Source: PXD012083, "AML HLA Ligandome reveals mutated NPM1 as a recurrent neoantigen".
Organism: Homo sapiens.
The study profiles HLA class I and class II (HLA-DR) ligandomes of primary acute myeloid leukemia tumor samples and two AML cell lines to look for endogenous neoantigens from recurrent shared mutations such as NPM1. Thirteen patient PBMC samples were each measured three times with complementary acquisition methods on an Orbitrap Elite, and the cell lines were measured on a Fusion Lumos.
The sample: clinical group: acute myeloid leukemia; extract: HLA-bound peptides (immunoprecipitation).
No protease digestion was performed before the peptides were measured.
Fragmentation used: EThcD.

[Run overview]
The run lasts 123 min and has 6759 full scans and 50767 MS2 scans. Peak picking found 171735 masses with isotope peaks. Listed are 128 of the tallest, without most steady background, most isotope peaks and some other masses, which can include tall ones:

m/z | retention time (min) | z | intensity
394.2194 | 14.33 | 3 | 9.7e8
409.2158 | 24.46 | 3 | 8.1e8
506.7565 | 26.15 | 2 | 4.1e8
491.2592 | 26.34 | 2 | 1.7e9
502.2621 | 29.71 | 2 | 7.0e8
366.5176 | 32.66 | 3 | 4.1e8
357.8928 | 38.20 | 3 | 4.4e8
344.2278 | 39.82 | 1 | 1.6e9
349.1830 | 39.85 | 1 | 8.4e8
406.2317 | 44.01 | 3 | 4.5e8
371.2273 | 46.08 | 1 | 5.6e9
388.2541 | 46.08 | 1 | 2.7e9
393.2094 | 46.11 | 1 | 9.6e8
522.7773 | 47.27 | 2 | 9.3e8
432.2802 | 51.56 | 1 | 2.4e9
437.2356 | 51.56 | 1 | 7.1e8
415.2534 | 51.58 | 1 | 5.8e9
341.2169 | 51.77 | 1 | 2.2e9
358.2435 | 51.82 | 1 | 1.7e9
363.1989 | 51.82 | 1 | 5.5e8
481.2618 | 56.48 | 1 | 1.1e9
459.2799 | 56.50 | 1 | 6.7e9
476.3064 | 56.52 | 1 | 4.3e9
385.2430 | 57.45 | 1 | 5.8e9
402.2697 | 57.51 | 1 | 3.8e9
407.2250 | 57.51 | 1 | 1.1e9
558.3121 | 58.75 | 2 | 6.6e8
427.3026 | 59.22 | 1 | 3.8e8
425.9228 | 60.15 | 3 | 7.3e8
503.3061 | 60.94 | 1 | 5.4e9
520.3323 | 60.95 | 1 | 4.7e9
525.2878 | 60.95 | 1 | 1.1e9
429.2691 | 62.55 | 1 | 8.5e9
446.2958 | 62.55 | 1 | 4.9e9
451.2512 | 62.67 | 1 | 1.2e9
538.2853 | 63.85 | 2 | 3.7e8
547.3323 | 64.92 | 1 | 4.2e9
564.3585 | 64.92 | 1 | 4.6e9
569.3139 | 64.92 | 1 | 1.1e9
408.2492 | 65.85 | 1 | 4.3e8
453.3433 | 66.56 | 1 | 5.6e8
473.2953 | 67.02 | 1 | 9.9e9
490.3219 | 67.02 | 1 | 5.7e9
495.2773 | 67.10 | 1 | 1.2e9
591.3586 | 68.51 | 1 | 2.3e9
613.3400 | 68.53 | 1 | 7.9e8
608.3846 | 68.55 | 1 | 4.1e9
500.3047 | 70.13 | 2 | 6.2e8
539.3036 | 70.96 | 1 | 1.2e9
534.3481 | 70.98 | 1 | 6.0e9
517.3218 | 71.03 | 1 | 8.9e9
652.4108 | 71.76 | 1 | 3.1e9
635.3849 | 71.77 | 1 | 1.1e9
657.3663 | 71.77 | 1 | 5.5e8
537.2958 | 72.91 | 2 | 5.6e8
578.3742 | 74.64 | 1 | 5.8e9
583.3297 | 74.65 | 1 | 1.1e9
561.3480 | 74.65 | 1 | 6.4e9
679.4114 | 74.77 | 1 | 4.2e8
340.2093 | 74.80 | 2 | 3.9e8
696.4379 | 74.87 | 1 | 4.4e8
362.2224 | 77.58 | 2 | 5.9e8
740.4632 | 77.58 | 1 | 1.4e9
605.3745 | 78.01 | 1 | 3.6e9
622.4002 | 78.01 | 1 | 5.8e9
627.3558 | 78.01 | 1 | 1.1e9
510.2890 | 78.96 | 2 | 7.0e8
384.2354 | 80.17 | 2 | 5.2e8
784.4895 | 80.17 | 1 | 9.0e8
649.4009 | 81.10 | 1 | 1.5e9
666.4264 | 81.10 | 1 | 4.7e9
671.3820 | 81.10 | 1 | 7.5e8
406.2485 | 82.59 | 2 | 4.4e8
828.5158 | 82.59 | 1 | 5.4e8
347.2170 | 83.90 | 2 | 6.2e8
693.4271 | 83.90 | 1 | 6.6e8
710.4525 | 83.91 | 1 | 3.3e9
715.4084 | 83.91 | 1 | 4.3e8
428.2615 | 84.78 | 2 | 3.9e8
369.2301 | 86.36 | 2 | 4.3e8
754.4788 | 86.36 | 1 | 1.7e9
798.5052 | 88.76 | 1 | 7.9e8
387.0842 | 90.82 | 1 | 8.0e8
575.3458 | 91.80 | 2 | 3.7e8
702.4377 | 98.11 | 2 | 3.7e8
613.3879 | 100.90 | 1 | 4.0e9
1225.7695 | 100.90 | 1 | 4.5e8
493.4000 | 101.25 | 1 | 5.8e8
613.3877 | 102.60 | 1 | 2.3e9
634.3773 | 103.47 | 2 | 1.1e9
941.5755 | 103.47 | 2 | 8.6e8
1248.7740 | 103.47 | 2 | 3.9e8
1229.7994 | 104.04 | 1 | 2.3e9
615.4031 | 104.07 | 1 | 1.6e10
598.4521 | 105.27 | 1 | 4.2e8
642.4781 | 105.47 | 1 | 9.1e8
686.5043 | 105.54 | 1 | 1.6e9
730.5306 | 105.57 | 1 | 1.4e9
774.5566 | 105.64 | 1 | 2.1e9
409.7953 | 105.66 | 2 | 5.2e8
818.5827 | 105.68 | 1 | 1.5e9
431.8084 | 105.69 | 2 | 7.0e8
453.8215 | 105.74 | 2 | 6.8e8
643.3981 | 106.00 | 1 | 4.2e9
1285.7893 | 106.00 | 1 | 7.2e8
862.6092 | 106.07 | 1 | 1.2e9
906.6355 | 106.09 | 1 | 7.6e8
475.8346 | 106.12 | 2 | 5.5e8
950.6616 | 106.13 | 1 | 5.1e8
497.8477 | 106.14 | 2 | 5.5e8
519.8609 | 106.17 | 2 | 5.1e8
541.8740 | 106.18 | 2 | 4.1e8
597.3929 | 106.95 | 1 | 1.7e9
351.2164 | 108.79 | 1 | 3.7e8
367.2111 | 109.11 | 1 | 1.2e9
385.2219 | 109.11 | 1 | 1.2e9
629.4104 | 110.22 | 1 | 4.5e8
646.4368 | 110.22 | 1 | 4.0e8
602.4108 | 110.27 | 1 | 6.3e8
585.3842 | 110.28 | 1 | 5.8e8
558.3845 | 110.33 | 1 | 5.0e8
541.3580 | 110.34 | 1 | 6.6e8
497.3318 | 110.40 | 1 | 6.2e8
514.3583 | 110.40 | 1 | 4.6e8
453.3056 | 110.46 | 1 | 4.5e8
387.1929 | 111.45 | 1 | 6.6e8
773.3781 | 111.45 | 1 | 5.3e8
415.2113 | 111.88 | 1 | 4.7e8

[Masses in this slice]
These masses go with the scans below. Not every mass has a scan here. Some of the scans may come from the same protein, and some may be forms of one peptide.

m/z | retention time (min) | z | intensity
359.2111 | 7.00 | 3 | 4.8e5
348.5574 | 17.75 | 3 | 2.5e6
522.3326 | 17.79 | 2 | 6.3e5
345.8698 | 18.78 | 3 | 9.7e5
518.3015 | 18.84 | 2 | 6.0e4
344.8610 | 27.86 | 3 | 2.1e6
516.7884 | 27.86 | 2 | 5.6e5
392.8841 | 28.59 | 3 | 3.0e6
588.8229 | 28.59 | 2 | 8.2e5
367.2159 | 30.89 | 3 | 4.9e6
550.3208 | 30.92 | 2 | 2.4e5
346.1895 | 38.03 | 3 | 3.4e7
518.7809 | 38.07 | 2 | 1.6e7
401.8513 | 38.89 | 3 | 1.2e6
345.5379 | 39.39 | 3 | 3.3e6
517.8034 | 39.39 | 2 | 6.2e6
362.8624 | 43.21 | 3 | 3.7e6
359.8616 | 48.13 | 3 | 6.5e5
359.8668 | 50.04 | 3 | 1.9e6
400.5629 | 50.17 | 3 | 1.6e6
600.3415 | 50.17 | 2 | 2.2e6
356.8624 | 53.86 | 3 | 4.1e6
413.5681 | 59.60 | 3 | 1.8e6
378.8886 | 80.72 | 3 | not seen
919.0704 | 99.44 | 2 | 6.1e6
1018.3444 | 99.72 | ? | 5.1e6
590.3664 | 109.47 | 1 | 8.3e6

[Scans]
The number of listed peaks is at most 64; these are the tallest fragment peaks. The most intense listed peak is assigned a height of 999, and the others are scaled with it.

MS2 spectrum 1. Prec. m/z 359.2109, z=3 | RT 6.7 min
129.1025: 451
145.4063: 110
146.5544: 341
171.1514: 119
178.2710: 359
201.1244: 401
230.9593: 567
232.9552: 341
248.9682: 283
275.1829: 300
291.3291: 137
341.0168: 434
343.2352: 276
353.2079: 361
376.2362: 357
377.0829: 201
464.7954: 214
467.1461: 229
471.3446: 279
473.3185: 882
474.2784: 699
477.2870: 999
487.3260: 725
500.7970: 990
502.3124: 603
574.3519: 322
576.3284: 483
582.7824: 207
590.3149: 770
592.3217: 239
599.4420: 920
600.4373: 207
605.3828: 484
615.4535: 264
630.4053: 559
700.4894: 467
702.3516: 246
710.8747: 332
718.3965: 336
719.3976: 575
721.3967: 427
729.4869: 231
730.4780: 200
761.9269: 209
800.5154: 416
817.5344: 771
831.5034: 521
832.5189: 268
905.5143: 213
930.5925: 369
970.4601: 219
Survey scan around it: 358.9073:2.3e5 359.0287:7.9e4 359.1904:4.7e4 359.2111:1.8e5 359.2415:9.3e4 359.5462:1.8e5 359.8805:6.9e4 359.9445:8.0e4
Ion assignments: y1-H2O (129.1025) | a2 (201.1244) | parent-H2O³⁺ (353.2079) | y8-H2O²⁺ (464.7954) | c4 (487.3260) | c5 (574.3519) | z5 (590.3149) | z6 (718.3965) | c6 (721.3967) | z7 (831.5034)
Assignment: EVIKSM(ox)KPK
How sure: 98%
Alternatives: none in contention
From: Exosome complex component RRP43 (EXOSC8, Q96B26)

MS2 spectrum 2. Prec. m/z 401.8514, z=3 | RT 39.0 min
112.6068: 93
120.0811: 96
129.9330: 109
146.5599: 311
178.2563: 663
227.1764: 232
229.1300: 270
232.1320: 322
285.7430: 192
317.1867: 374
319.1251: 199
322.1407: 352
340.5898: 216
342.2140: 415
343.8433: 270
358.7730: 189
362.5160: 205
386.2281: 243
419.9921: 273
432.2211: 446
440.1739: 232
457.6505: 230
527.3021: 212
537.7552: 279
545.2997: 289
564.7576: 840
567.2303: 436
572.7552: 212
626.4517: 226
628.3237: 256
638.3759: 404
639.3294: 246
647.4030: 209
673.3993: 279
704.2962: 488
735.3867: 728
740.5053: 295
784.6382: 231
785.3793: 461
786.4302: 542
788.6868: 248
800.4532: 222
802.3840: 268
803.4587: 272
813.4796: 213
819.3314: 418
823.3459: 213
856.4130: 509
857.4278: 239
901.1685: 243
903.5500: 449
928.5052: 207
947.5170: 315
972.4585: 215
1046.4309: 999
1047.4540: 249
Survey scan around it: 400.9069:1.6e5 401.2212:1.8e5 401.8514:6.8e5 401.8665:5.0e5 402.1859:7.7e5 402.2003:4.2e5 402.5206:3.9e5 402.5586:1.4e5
Ion assignments: immonium F (120.0811) | z3 (386.2281) | y9²⁺ (537.7552) | c5 (567.2303) | c6 (704.2962) | z6 (785.3793) | c7 (819.3314) | z7 (856.4130) | z7+H (857.4278)
Assignment: ESDAFHDNLR
How sure: 99%
Alternatives: none in contention
From: Serglycin (SRGN, P10124)

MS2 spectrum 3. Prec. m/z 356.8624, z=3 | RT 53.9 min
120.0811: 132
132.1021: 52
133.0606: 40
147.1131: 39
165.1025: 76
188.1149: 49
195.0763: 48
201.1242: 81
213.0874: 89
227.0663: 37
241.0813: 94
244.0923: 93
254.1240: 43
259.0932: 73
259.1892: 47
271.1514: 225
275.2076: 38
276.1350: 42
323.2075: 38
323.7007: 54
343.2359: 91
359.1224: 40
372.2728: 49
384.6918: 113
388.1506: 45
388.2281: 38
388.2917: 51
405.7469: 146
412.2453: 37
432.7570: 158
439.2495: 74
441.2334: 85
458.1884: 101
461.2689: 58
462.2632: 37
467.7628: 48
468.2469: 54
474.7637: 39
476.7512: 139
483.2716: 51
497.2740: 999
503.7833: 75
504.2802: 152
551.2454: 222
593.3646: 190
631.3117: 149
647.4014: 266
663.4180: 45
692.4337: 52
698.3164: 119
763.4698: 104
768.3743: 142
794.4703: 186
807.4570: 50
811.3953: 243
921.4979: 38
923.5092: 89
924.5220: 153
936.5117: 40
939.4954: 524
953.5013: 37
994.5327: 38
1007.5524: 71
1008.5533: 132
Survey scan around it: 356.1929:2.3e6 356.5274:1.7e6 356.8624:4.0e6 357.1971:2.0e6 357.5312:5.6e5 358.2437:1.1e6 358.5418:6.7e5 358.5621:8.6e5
Ion assignments: immonium F (120.0811) | y1 (147.1131) | b2-H2O (241.0813) | b2 (259.0932) | z2 (259.1892) | y2 (275.2076) | y5-NH3²⁺ (323.7007) | z3 (372.2728) | b3-H2O (388.1506) | y3 (388.2917) | y6²⁺ (405.7469) | y7-H2O²⁺ (461.2689) | z7²⁺ (462.2632) | c4 (551.2454) | z5 (647.4014) | y5 (663.4180) | c5 (698.3164) | z6 (794.4703) | c6 (811.3953) | z7 (923.5092) | z7+H (924.5220) | c7 (939.4954)
Assignment: EEFQFIKK
How sure: 99%
Alternatives: none in contention
From: Microfibrillar-associated protein 1 (MFAP1, P55081)

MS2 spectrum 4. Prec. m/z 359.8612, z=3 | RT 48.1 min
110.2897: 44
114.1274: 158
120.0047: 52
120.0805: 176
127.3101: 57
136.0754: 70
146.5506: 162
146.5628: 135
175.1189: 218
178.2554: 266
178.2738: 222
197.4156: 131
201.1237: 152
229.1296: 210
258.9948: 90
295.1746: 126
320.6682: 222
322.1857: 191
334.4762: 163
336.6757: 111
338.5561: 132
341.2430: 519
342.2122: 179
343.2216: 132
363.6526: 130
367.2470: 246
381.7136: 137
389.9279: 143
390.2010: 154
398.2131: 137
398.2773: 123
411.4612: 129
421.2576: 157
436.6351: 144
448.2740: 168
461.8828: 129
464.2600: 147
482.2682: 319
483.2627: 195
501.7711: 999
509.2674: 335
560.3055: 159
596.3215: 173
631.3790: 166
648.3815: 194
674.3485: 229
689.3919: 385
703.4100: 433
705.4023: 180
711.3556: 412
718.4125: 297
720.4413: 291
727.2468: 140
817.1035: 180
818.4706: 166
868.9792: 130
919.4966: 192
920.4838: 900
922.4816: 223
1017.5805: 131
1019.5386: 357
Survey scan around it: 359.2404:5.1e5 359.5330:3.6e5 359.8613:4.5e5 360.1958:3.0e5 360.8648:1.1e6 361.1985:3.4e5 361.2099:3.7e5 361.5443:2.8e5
Ion assignments: immonium F (120.0805) | y1 (175.1189) | y2 (322.1857) | c3 (390.2010) | y3 (421.2576) | c5 (560.3055) | y5 (648.3815) | c6 (674.3485) | z6 (689.3919) | y6 (705.4023) | c8 (920.4838)
Assignment: EDKGINVFR
How sure: 99%
Alternatives: none in contention
From: Proliferation marker protein Ki-67 (MKI67, P46013)

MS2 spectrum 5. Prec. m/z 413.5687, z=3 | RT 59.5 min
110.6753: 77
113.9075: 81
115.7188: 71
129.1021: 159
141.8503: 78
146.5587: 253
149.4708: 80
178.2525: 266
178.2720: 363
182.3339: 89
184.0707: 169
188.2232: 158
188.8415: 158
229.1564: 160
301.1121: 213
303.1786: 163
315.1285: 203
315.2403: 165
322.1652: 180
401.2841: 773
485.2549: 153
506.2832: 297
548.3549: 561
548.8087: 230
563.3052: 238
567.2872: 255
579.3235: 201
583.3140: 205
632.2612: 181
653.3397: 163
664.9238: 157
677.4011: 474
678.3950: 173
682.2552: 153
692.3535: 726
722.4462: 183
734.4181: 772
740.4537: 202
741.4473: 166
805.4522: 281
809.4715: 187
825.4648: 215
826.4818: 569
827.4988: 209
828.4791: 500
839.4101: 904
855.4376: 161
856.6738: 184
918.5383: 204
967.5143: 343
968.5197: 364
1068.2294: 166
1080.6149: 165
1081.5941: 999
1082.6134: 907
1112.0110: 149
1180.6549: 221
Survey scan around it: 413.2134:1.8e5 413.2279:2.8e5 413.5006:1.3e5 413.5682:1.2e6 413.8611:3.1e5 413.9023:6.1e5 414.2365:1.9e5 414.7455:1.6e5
Ion assignments: z2 (322.1652) | c4 (401.2841) | z4 (506.2832) | c5 (548.3549) | y9²⁺ (548.8087) | z5 (563.3052) | y5 (579.3235) | c6 (677.4011) | z6 (692.3535) | c7 (734.4181) | c8 (805.4522) | z7 (839.4101) | y7 (855.4376) | c9 (918.5383) | z8 (967.5143) | z8+H (968.5197) | z9 (1080.6149) | c10 (1081.5941)
Assignment: AAIKFEGAIYR
How sure: 99%
Alternatives: none in contention
From: Trifunctional purine biosynthetic protein adenosine-3 (GART, P22102)

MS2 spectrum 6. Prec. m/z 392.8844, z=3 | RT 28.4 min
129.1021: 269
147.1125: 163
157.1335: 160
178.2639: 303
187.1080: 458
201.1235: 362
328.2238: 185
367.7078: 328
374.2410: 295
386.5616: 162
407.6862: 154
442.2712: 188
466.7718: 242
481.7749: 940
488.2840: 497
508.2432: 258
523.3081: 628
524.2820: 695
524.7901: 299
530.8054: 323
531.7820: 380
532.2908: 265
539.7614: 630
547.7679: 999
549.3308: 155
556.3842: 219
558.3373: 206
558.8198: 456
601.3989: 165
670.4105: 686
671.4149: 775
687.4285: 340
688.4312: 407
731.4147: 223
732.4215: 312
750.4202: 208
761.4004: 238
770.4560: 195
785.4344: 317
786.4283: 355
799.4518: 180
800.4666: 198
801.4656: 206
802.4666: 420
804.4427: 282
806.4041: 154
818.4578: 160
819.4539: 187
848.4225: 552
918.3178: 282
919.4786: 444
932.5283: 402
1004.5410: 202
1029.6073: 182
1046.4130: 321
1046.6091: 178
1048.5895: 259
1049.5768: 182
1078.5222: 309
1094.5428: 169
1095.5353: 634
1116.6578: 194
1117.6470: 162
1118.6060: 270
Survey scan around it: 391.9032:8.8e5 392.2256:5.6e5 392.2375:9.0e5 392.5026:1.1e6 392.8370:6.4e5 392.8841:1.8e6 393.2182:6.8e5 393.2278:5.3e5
Ion assignments: y1-H2O (129.1021) | y1 (147.1125) | a2 (187.1080) | b7-NH3²⁺ (407.6862) | y8²⁺ (481.7749) | c4 (508.2432) | z9²⁺ (523.3081) | c9²⁺ (524.2820) | internal-VFER (532.2908) | z6 (670.4105) | z6+H (671.4149) | c6 (761.4004) | z7 (799.4518) | z7+H (800.4666) | c7 (848.4225) | c8 (919.4786)
Assignment: DVFERPSAKK
How sure: 99%
Alternatives: none in contention
From: Microfibrillar-associated protein 1 (MFAP1, P55081)

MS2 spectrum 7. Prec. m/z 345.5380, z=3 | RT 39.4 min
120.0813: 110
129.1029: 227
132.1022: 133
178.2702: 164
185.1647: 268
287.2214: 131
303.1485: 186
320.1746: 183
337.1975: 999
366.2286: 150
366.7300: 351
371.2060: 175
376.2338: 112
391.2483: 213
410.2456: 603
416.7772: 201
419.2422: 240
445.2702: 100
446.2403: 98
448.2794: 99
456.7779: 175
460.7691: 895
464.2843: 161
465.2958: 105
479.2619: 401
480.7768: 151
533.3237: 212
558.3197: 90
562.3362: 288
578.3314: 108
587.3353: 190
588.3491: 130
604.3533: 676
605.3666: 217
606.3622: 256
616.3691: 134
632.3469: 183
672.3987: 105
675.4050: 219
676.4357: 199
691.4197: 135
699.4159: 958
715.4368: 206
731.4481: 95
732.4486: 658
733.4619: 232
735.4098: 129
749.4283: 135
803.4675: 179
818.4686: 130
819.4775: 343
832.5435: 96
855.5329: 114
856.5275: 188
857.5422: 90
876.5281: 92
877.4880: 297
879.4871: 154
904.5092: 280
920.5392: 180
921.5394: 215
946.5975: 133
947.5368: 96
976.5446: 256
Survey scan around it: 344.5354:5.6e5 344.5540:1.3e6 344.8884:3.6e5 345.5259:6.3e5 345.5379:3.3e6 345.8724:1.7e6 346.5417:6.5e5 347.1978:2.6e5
Ion assignments: y1 (132.1022) | b2-NH3 (303.1485) | b2 (320.1746) | c2 (337.1975) | c6²⁺ (366.7300) | a3 (391.2483) | c7²⁺ (410.2456) | b3 (419.2422) | y4 (448.2794) | c8²⁺ (460.7691) | c4 (533.3237) | b5 (587.3353) | c5 (604.3533) | y6 (616.3691) | z7 (699.4159) | b6 (715.4368) | c6-H (731.4481) | c6 (732.4486) | c7 (819.4775) | z8 (855.5329) | z8+H (856.5275) | c8 (920.5392)
Assignment: YRVPAKSTL
How sure: 99%
Alternatives: none in contention
From: Tetratricopeptide repeat protein 4 (TTC4, O95801)

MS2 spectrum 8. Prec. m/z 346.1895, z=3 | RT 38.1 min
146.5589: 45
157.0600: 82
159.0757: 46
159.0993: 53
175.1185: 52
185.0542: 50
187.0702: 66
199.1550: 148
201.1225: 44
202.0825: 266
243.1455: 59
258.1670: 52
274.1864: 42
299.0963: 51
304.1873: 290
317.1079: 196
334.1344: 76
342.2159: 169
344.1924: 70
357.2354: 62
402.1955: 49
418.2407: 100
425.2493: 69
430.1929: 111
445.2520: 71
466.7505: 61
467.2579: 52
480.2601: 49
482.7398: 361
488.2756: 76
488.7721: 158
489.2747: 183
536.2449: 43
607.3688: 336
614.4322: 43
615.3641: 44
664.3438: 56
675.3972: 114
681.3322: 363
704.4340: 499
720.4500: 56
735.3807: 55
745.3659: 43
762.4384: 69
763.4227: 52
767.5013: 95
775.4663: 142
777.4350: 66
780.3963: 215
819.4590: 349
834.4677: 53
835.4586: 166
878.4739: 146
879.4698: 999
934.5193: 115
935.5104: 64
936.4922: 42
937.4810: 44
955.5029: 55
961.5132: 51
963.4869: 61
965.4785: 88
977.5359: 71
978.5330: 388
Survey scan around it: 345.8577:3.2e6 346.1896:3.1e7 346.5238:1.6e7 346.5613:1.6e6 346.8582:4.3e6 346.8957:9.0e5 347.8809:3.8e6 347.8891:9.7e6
Ion assignments: z1 (159.0993) | y1 (175.1185) | b2-NH3 (185.0542) | b2 (202.0825) | z2 (258.1670) | y2 (274.1864) | b3-H2O (299.0963) | y5²⁺ (304.1873) | b3 (317.1079) | c3 (334.1344) | z3 (357.2354) | a4 (402.1955) | y7²⁺ (418.2407) | b4 (430.1929) | y8-NH3²⁺ (466.7505) | z8²⁺ (467.2579) | y5 (607.3688) | c6 (681.3322) | z6 (704.4340) | y6 (720.4500) | b7-H2O (745.3659) | c7 (780.3963) | z7 (819.4590) | c8 (879.4698)
Assignment: SNDIPHVVR
How sure: 99%
Alternatives: none in contention
From: WD repeat-containing protein 36 (WDR36, Q8NI36)

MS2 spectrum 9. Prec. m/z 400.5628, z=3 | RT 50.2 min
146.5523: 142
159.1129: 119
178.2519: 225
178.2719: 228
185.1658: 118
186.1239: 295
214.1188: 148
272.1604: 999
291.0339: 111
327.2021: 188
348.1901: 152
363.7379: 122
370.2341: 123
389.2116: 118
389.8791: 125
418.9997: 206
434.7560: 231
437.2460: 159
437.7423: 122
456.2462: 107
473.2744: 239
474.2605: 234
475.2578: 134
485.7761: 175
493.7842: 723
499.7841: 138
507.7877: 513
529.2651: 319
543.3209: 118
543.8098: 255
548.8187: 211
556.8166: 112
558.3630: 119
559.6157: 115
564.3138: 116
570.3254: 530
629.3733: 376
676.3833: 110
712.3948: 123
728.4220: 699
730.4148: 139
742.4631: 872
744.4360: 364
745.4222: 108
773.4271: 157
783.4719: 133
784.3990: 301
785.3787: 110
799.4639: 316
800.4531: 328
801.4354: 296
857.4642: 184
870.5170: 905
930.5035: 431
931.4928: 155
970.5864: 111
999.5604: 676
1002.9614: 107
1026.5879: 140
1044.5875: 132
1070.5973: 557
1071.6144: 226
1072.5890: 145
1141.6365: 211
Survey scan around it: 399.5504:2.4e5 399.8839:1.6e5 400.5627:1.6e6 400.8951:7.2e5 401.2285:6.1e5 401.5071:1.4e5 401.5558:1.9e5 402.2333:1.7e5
Ion assignments: a2 (186.1239) | b2 (214.1188) | b3 (327.2021) | y7²⁺ (437.2460) | b4 (456.2462) | c4 (473.2744) | y4 (475.2578) | z8²⁺ (485.7761) | y8²⁺ (493.7842) | y9²⁺ (543.3209) | y5-H2O (570.3254) | c5 (629.3733) | z6 (728.4220) | c6 (742.4631) | y6 (744.4360) | z7 (857.4642) | c7 (870.5170) | c8 (999.5604) | c9 (1070.5973)
Assignment: NVIERLQEAK
How sure: 99%
Alternatives: none in contention
From: Protein UXT (UXT, Q9UBK9)

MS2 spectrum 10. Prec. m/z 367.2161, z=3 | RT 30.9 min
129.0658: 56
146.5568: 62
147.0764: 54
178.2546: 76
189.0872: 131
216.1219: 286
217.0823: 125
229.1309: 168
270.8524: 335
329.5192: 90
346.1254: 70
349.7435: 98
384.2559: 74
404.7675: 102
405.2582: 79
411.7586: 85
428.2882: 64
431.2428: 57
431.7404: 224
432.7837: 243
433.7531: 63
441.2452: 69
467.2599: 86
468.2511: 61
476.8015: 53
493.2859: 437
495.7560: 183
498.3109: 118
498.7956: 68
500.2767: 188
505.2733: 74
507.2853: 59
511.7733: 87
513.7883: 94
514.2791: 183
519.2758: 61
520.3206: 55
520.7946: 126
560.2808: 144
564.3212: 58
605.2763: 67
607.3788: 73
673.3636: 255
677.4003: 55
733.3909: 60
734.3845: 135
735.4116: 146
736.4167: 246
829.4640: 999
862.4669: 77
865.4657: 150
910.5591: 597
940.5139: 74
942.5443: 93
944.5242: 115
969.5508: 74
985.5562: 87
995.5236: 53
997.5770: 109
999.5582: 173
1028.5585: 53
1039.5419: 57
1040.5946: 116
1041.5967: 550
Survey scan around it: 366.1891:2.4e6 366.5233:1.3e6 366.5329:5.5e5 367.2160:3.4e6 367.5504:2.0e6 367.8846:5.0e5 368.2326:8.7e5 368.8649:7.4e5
Ion assignments: a2 (147.0764) | y6³⁺ (270.8524) | z3 (428.2882) | c8²⁺ (493.2859) | z8²⁺ (498.7956) | c5 (560.2808) | c6 (673.3636) | c7 (829.4640) | z7+H (910.5591) | c8 (985.5562)
Assignment: SSDPRLRRL
How sure: 98%
Alternatives: none in contention
From: Microfibrillar-associated protein 1 (MFAP1, P55081)

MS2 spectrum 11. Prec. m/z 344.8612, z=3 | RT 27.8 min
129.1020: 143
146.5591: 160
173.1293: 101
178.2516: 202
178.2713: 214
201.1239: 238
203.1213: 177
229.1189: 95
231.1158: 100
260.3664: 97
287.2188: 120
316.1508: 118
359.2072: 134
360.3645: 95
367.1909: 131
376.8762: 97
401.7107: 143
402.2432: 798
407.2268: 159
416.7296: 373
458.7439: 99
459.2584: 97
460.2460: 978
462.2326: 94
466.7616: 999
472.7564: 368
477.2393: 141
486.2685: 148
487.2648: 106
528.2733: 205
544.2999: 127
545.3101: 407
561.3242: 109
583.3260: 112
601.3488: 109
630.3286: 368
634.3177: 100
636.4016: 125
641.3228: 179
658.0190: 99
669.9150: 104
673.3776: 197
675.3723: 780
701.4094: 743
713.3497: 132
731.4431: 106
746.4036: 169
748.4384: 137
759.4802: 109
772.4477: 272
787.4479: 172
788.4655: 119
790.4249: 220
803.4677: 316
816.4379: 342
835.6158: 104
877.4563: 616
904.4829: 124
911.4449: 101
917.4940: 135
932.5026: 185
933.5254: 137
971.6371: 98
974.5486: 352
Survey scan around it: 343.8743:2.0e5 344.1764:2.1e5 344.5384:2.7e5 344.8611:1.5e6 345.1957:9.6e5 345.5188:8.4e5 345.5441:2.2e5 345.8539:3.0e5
Ion assignments: a2 (173.1293) | b2 (201.1239) | y2-H2O (229.1189) | b3 (316.1508) | z3 (359.2072) | c7²⁺ (402.2432) | y7²⁺ (416.7296) | y8²⁺ (460.2460) | c8²⁺ (466.7616) | y5-NH3 (544.2999) | z5 (545.3101) | y5 (561.3242) | b6-NH3 (641.3228) | c6 (675.3723) | z6 (701.4094) | c7 (803.4677) | z7 (816.4379) | c8 (932.5026)
Assignment: ISDRSVKEV
How sure: 99%
Alternatives: none in contention
From: Probable E3 ubiquitin-protein ligase HERC3 (HERC3, Q15034)

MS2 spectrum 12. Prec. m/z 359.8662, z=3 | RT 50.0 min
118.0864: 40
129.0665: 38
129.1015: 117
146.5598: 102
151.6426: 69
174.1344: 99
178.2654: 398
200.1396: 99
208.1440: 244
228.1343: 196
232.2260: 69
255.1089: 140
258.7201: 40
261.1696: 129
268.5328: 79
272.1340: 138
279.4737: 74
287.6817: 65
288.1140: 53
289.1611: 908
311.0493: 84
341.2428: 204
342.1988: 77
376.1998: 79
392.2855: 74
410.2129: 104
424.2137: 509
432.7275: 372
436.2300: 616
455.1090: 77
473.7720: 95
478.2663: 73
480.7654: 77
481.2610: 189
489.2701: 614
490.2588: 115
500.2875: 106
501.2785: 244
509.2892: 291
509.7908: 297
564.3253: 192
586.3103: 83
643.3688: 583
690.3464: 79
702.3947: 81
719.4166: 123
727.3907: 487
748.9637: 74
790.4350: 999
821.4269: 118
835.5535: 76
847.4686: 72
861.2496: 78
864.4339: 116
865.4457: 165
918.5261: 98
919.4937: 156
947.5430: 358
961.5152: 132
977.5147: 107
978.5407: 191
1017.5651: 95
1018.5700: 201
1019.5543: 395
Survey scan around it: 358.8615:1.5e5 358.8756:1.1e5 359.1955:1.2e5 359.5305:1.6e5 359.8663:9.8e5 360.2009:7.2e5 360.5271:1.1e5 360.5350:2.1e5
Ion assignments: y1 (118.0864) | b2-NH3 (255.1089) | b2 (272.1340) | c2 (289.1611) | b6²⁺ (424.2137) | c6²⁺ (432.7275) | c3 (436.2300) | z7²⁺ (473.7720) | c7²⁺ (489.2701) | c4 (564.3253) | z5 (643.3688) | c5 (727.3907) | z6 (790.4350) | z7+H (947.5430)
Assignment: DRFKYHIV
How sure: 99%
Alternatives: none in contention
From: Probable E3 ubiquitin-protein ligase HERC3 (HERC3, Q15034)

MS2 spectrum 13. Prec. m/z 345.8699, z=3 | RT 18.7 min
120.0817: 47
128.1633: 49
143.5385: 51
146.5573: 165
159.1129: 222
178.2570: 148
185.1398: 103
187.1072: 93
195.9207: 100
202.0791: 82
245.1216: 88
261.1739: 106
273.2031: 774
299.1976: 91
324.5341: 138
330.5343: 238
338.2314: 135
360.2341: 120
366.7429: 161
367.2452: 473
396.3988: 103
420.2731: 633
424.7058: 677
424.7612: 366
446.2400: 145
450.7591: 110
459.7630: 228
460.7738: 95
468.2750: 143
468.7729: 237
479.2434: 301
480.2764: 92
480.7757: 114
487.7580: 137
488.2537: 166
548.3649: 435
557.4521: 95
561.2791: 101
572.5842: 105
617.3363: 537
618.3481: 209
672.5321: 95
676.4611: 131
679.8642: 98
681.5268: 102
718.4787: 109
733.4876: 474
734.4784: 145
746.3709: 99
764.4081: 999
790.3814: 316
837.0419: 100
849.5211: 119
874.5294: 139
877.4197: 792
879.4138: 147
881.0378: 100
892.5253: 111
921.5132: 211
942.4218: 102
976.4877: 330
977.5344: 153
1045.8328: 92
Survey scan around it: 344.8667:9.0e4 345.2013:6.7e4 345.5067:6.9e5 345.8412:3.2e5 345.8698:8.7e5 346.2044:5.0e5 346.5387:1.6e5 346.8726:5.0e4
Ion assignments: immonium F (120.0817) | y2-H2O (187.1072) | z5²⁺ (245.1216) | c2 (273.2031) | c6²⁺ (367.2452) | c3 (420.2731) | c7²⁺ (424.7612) | b8-H2O²⁺ (450.7591) | b8²⁺ (459.7630) | c8²⁺ (468.2750) | y8²⁺ (468.7729) | c4 (548.3649) | z6 (617.3363) | z6+H (618.3481) | c5 (676.4611) | c6 (733.4876) | z7 (764.4081) | z8+H (921.5132)
Assignment: VRFKKGDSV
How sure: 99%
Alternatives: none in contention
From: Tight junction protein 2 (TJP2, Q9UDY2)

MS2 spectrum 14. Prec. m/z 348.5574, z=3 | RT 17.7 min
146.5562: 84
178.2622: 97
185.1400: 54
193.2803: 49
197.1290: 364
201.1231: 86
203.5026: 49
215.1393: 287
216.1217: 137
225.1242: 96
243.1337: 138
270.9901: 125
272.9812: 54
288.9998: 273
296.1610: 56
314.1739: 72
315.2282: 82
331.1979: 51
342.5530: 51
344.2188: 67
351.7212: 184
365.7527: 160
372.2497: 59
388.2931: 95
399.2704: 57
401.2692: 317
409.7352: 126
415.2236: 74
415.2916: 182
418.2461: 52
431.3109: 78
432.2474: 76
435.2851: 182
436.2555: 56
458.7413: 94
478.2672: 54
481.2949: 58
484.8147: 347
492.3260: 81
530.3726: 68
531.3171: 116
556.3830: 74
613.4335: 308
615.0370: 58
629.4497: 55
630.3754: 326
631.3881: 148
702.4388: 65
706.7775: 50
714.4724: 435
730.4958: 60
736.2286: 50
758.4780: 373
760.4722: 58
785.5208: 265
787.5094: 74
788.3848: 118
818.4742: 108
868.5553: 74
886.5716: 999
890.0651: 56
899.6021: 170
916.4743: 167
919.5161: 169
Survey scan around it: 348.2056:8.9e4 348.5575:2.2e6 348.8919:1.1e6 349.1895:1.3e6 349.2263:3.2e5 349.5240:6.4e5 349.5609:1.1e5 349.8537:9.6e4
Ion assignments: internal-TV (201.1231) | a2 (215.1393) | b2-H2O (225.1242) | b2 (243.1337) | b3-H2O (296.1610) | b3 (314.1739) | y5²⁺ (315.2282) | c3 (331.1979) | parent-H2O³⁺ (342.5530) | y6²⁺ (365.7527) | y7²⁺ (401.2692) | b4 (415.2236) | z3 (415.2916) | y3 (431.3109) | c4 (432.2474) | b8²⁺ (435.2851) | y4 (530.3726) | c5 (531.3171) | z5 (613.4335) | y5 (629.4497) | c6 (630.3754) | z6 (714.4724) | y6 (730.4958) | c7 (758.4780) | z7 (785.5208) | c8 (886.5716) | z8+H (899.6021)
Assignment: EIATVVKKR
How sure: 99%
Alternatives: none in contention
From: Aspartate aminotransferase, mitochondrial (GOT2, P00505)

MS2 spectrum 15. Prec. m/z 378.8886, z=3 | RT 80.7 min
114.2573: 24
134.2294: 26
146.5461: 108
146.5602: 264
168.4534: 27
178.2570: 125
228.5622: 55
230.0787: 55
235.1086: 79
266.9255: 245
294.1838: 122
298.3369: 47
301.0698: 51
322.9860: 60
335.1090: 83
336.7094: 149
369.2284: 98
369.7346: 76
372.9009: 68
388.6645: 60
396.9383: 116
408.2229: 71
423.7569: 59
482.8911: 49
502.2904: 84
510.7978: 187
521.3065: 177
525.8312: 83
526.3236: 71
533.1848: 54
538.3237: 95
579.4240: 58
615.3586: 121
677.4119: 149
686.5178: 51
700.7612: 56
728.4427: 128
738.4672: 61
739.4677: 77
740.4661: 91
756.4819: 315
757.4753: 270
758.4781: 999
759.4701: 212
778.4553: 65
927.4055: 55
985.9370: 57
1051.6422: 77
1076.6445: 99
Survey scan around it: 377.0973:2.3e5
Ion assignments: a2 (235.1086) | c3 (408.2229) | b8²⁺ (502.2904) | c8²⁺ (510.7978) | c4 (521.3065) | z5 (615.3586) | c5 (677.4119) | z6 (728.4427) | c6 (778.4553)
Assignment: DFKIRTIEL
How sure: 90%
Alternatives: none in contention
From: Ras-related protein Rab-1A (RAB1A, P62820) (or a close relative)

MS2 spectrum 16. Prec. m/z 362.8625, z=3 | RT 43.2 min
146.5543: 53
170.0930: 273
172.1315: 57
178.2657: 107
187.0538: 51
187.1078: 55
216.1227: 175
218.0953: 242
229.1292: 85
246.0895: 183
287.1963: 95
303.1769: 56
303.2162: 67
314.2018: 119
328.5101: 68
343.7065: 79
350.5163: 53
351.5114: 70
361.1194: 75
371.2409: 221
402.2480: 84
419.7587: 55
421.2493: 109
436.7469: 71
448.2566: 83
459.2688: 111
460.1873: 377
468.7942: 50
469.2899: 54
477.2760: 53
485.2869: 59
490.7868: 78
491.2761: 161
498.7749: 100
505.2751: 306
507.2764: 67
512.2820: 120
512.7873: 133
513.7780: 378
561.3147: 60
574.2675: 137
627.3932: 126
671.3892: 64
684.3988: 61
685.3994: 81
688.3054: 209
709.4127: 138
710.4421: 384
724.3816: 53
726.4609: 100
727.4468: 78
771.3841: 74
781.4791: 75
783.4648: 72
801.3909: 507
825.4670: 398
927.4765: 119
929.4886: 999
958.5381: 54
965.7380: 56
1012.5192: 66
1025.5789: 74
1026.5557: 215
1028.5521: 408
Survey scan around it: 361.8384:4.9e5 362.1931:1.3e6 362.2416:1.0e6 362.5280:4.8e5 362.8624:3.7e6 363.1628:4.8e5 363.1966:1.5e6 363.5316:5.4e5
Ion assignments: a2 (218.0953) | b2 (246.0895) | z2 (287.1963) | y2 (303.2162) | y5²⁺ (314.2018) | b3 (361.1194) | y7²⁺ (421.2493) | b4 (460.1873) | c5 (574.2675) | y5 (627.3932) | c6 (688.3054) | z6 (710.4421) | y6 (726.4609) | c7 (801.3909) | z7 (825.4670) | c8 (929.4886)
Assignment: NMDVPNIKR
How sure: 99%
Alternatives: none in contention
From: Eukaryotic translation initiation factor 5A-1 (EIF5A, P63241) (or a close relative)

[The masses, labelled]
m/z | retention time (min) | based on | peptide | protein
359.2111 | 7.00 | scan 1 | EVIKSM(ox)KPK | EXOSC8
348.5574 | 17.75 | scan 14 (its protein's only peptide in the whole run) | EIATVVKKR | GOT2 (rests on one peptide)
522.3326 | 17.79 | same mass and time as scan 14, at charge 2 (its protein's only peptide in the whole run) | EIATVVKKR | GOT2 (rests on one peptide)
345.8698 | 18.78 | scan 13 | VRFKKGDSV | TJP2
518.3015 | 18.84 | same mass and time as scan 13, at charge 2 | VRFKKGDSV | TJP2
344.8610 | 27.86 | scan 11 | ISDRSVKEV | HERC3
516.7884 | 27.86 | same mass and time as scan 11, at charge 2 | ISDRSVKEV | HERC3
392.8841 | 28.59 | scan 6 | DVFERPSAKK | MFAP1
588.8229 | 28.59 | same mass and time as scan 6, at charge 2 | DVFERPSAKK | MFAP1
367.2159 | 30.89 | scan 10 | SSDPRLRRL | MFAP1
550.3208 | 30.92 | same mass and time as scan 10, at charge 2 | SSDPRLRRL | MFAP1
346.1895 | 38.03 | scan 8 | SNDIPHVVR | WDR36
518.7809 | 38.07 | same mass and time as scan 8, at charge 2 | SNDIPHVVR | WDR36
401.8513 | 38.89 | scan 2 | ESDAFHDNLR | SRGN
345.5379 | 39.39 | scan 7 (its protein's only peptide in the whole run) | YRVPAKSTL | TTC4 (rests on one peptide)
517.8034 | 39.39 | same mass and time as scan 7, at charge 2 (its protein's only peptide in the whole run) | YRVPAKSTL | TTC4 (rests on one peptide)
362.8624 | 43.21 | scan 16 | NMDVPNIKR | EIF5A (or a close relative)
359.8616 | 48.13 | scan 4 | EDKGINVFR | MKI67
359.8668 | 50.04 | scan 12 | DRFKYHIV | HERC3
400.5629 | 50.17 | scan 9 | NVIERLQEAK | UXT
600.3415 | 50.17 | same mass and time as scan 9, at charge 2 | NVIERLQEAK | UXT
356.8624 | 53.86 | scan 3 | EEFQFIKK | MFAP1
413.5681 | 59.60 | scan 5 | AAIKFEGAIYR | GART
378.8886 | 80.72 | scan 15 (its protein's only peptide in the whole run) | DFKIRTIEL | RAB1A (or a close relative) (rests on one peptide)
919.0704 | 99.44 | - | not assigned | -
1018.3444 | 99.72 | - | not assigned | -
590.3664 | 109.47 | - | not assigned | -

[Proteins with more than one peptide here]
- Scans 3, 6 and 10: 3 peptides of Microfibrillar-associated protein 1 (MFAP1, P55081). These scans cover residues 58-65, 81-89 and 426-435 of its 439 residues.
- Scans 11 and 12: 2 peptides of Probable E3 ubiquitin-protein ligase HERC3 (HERC3, Q15034). These scans cover residues 31-39 and 357-364 of its 1050 residues.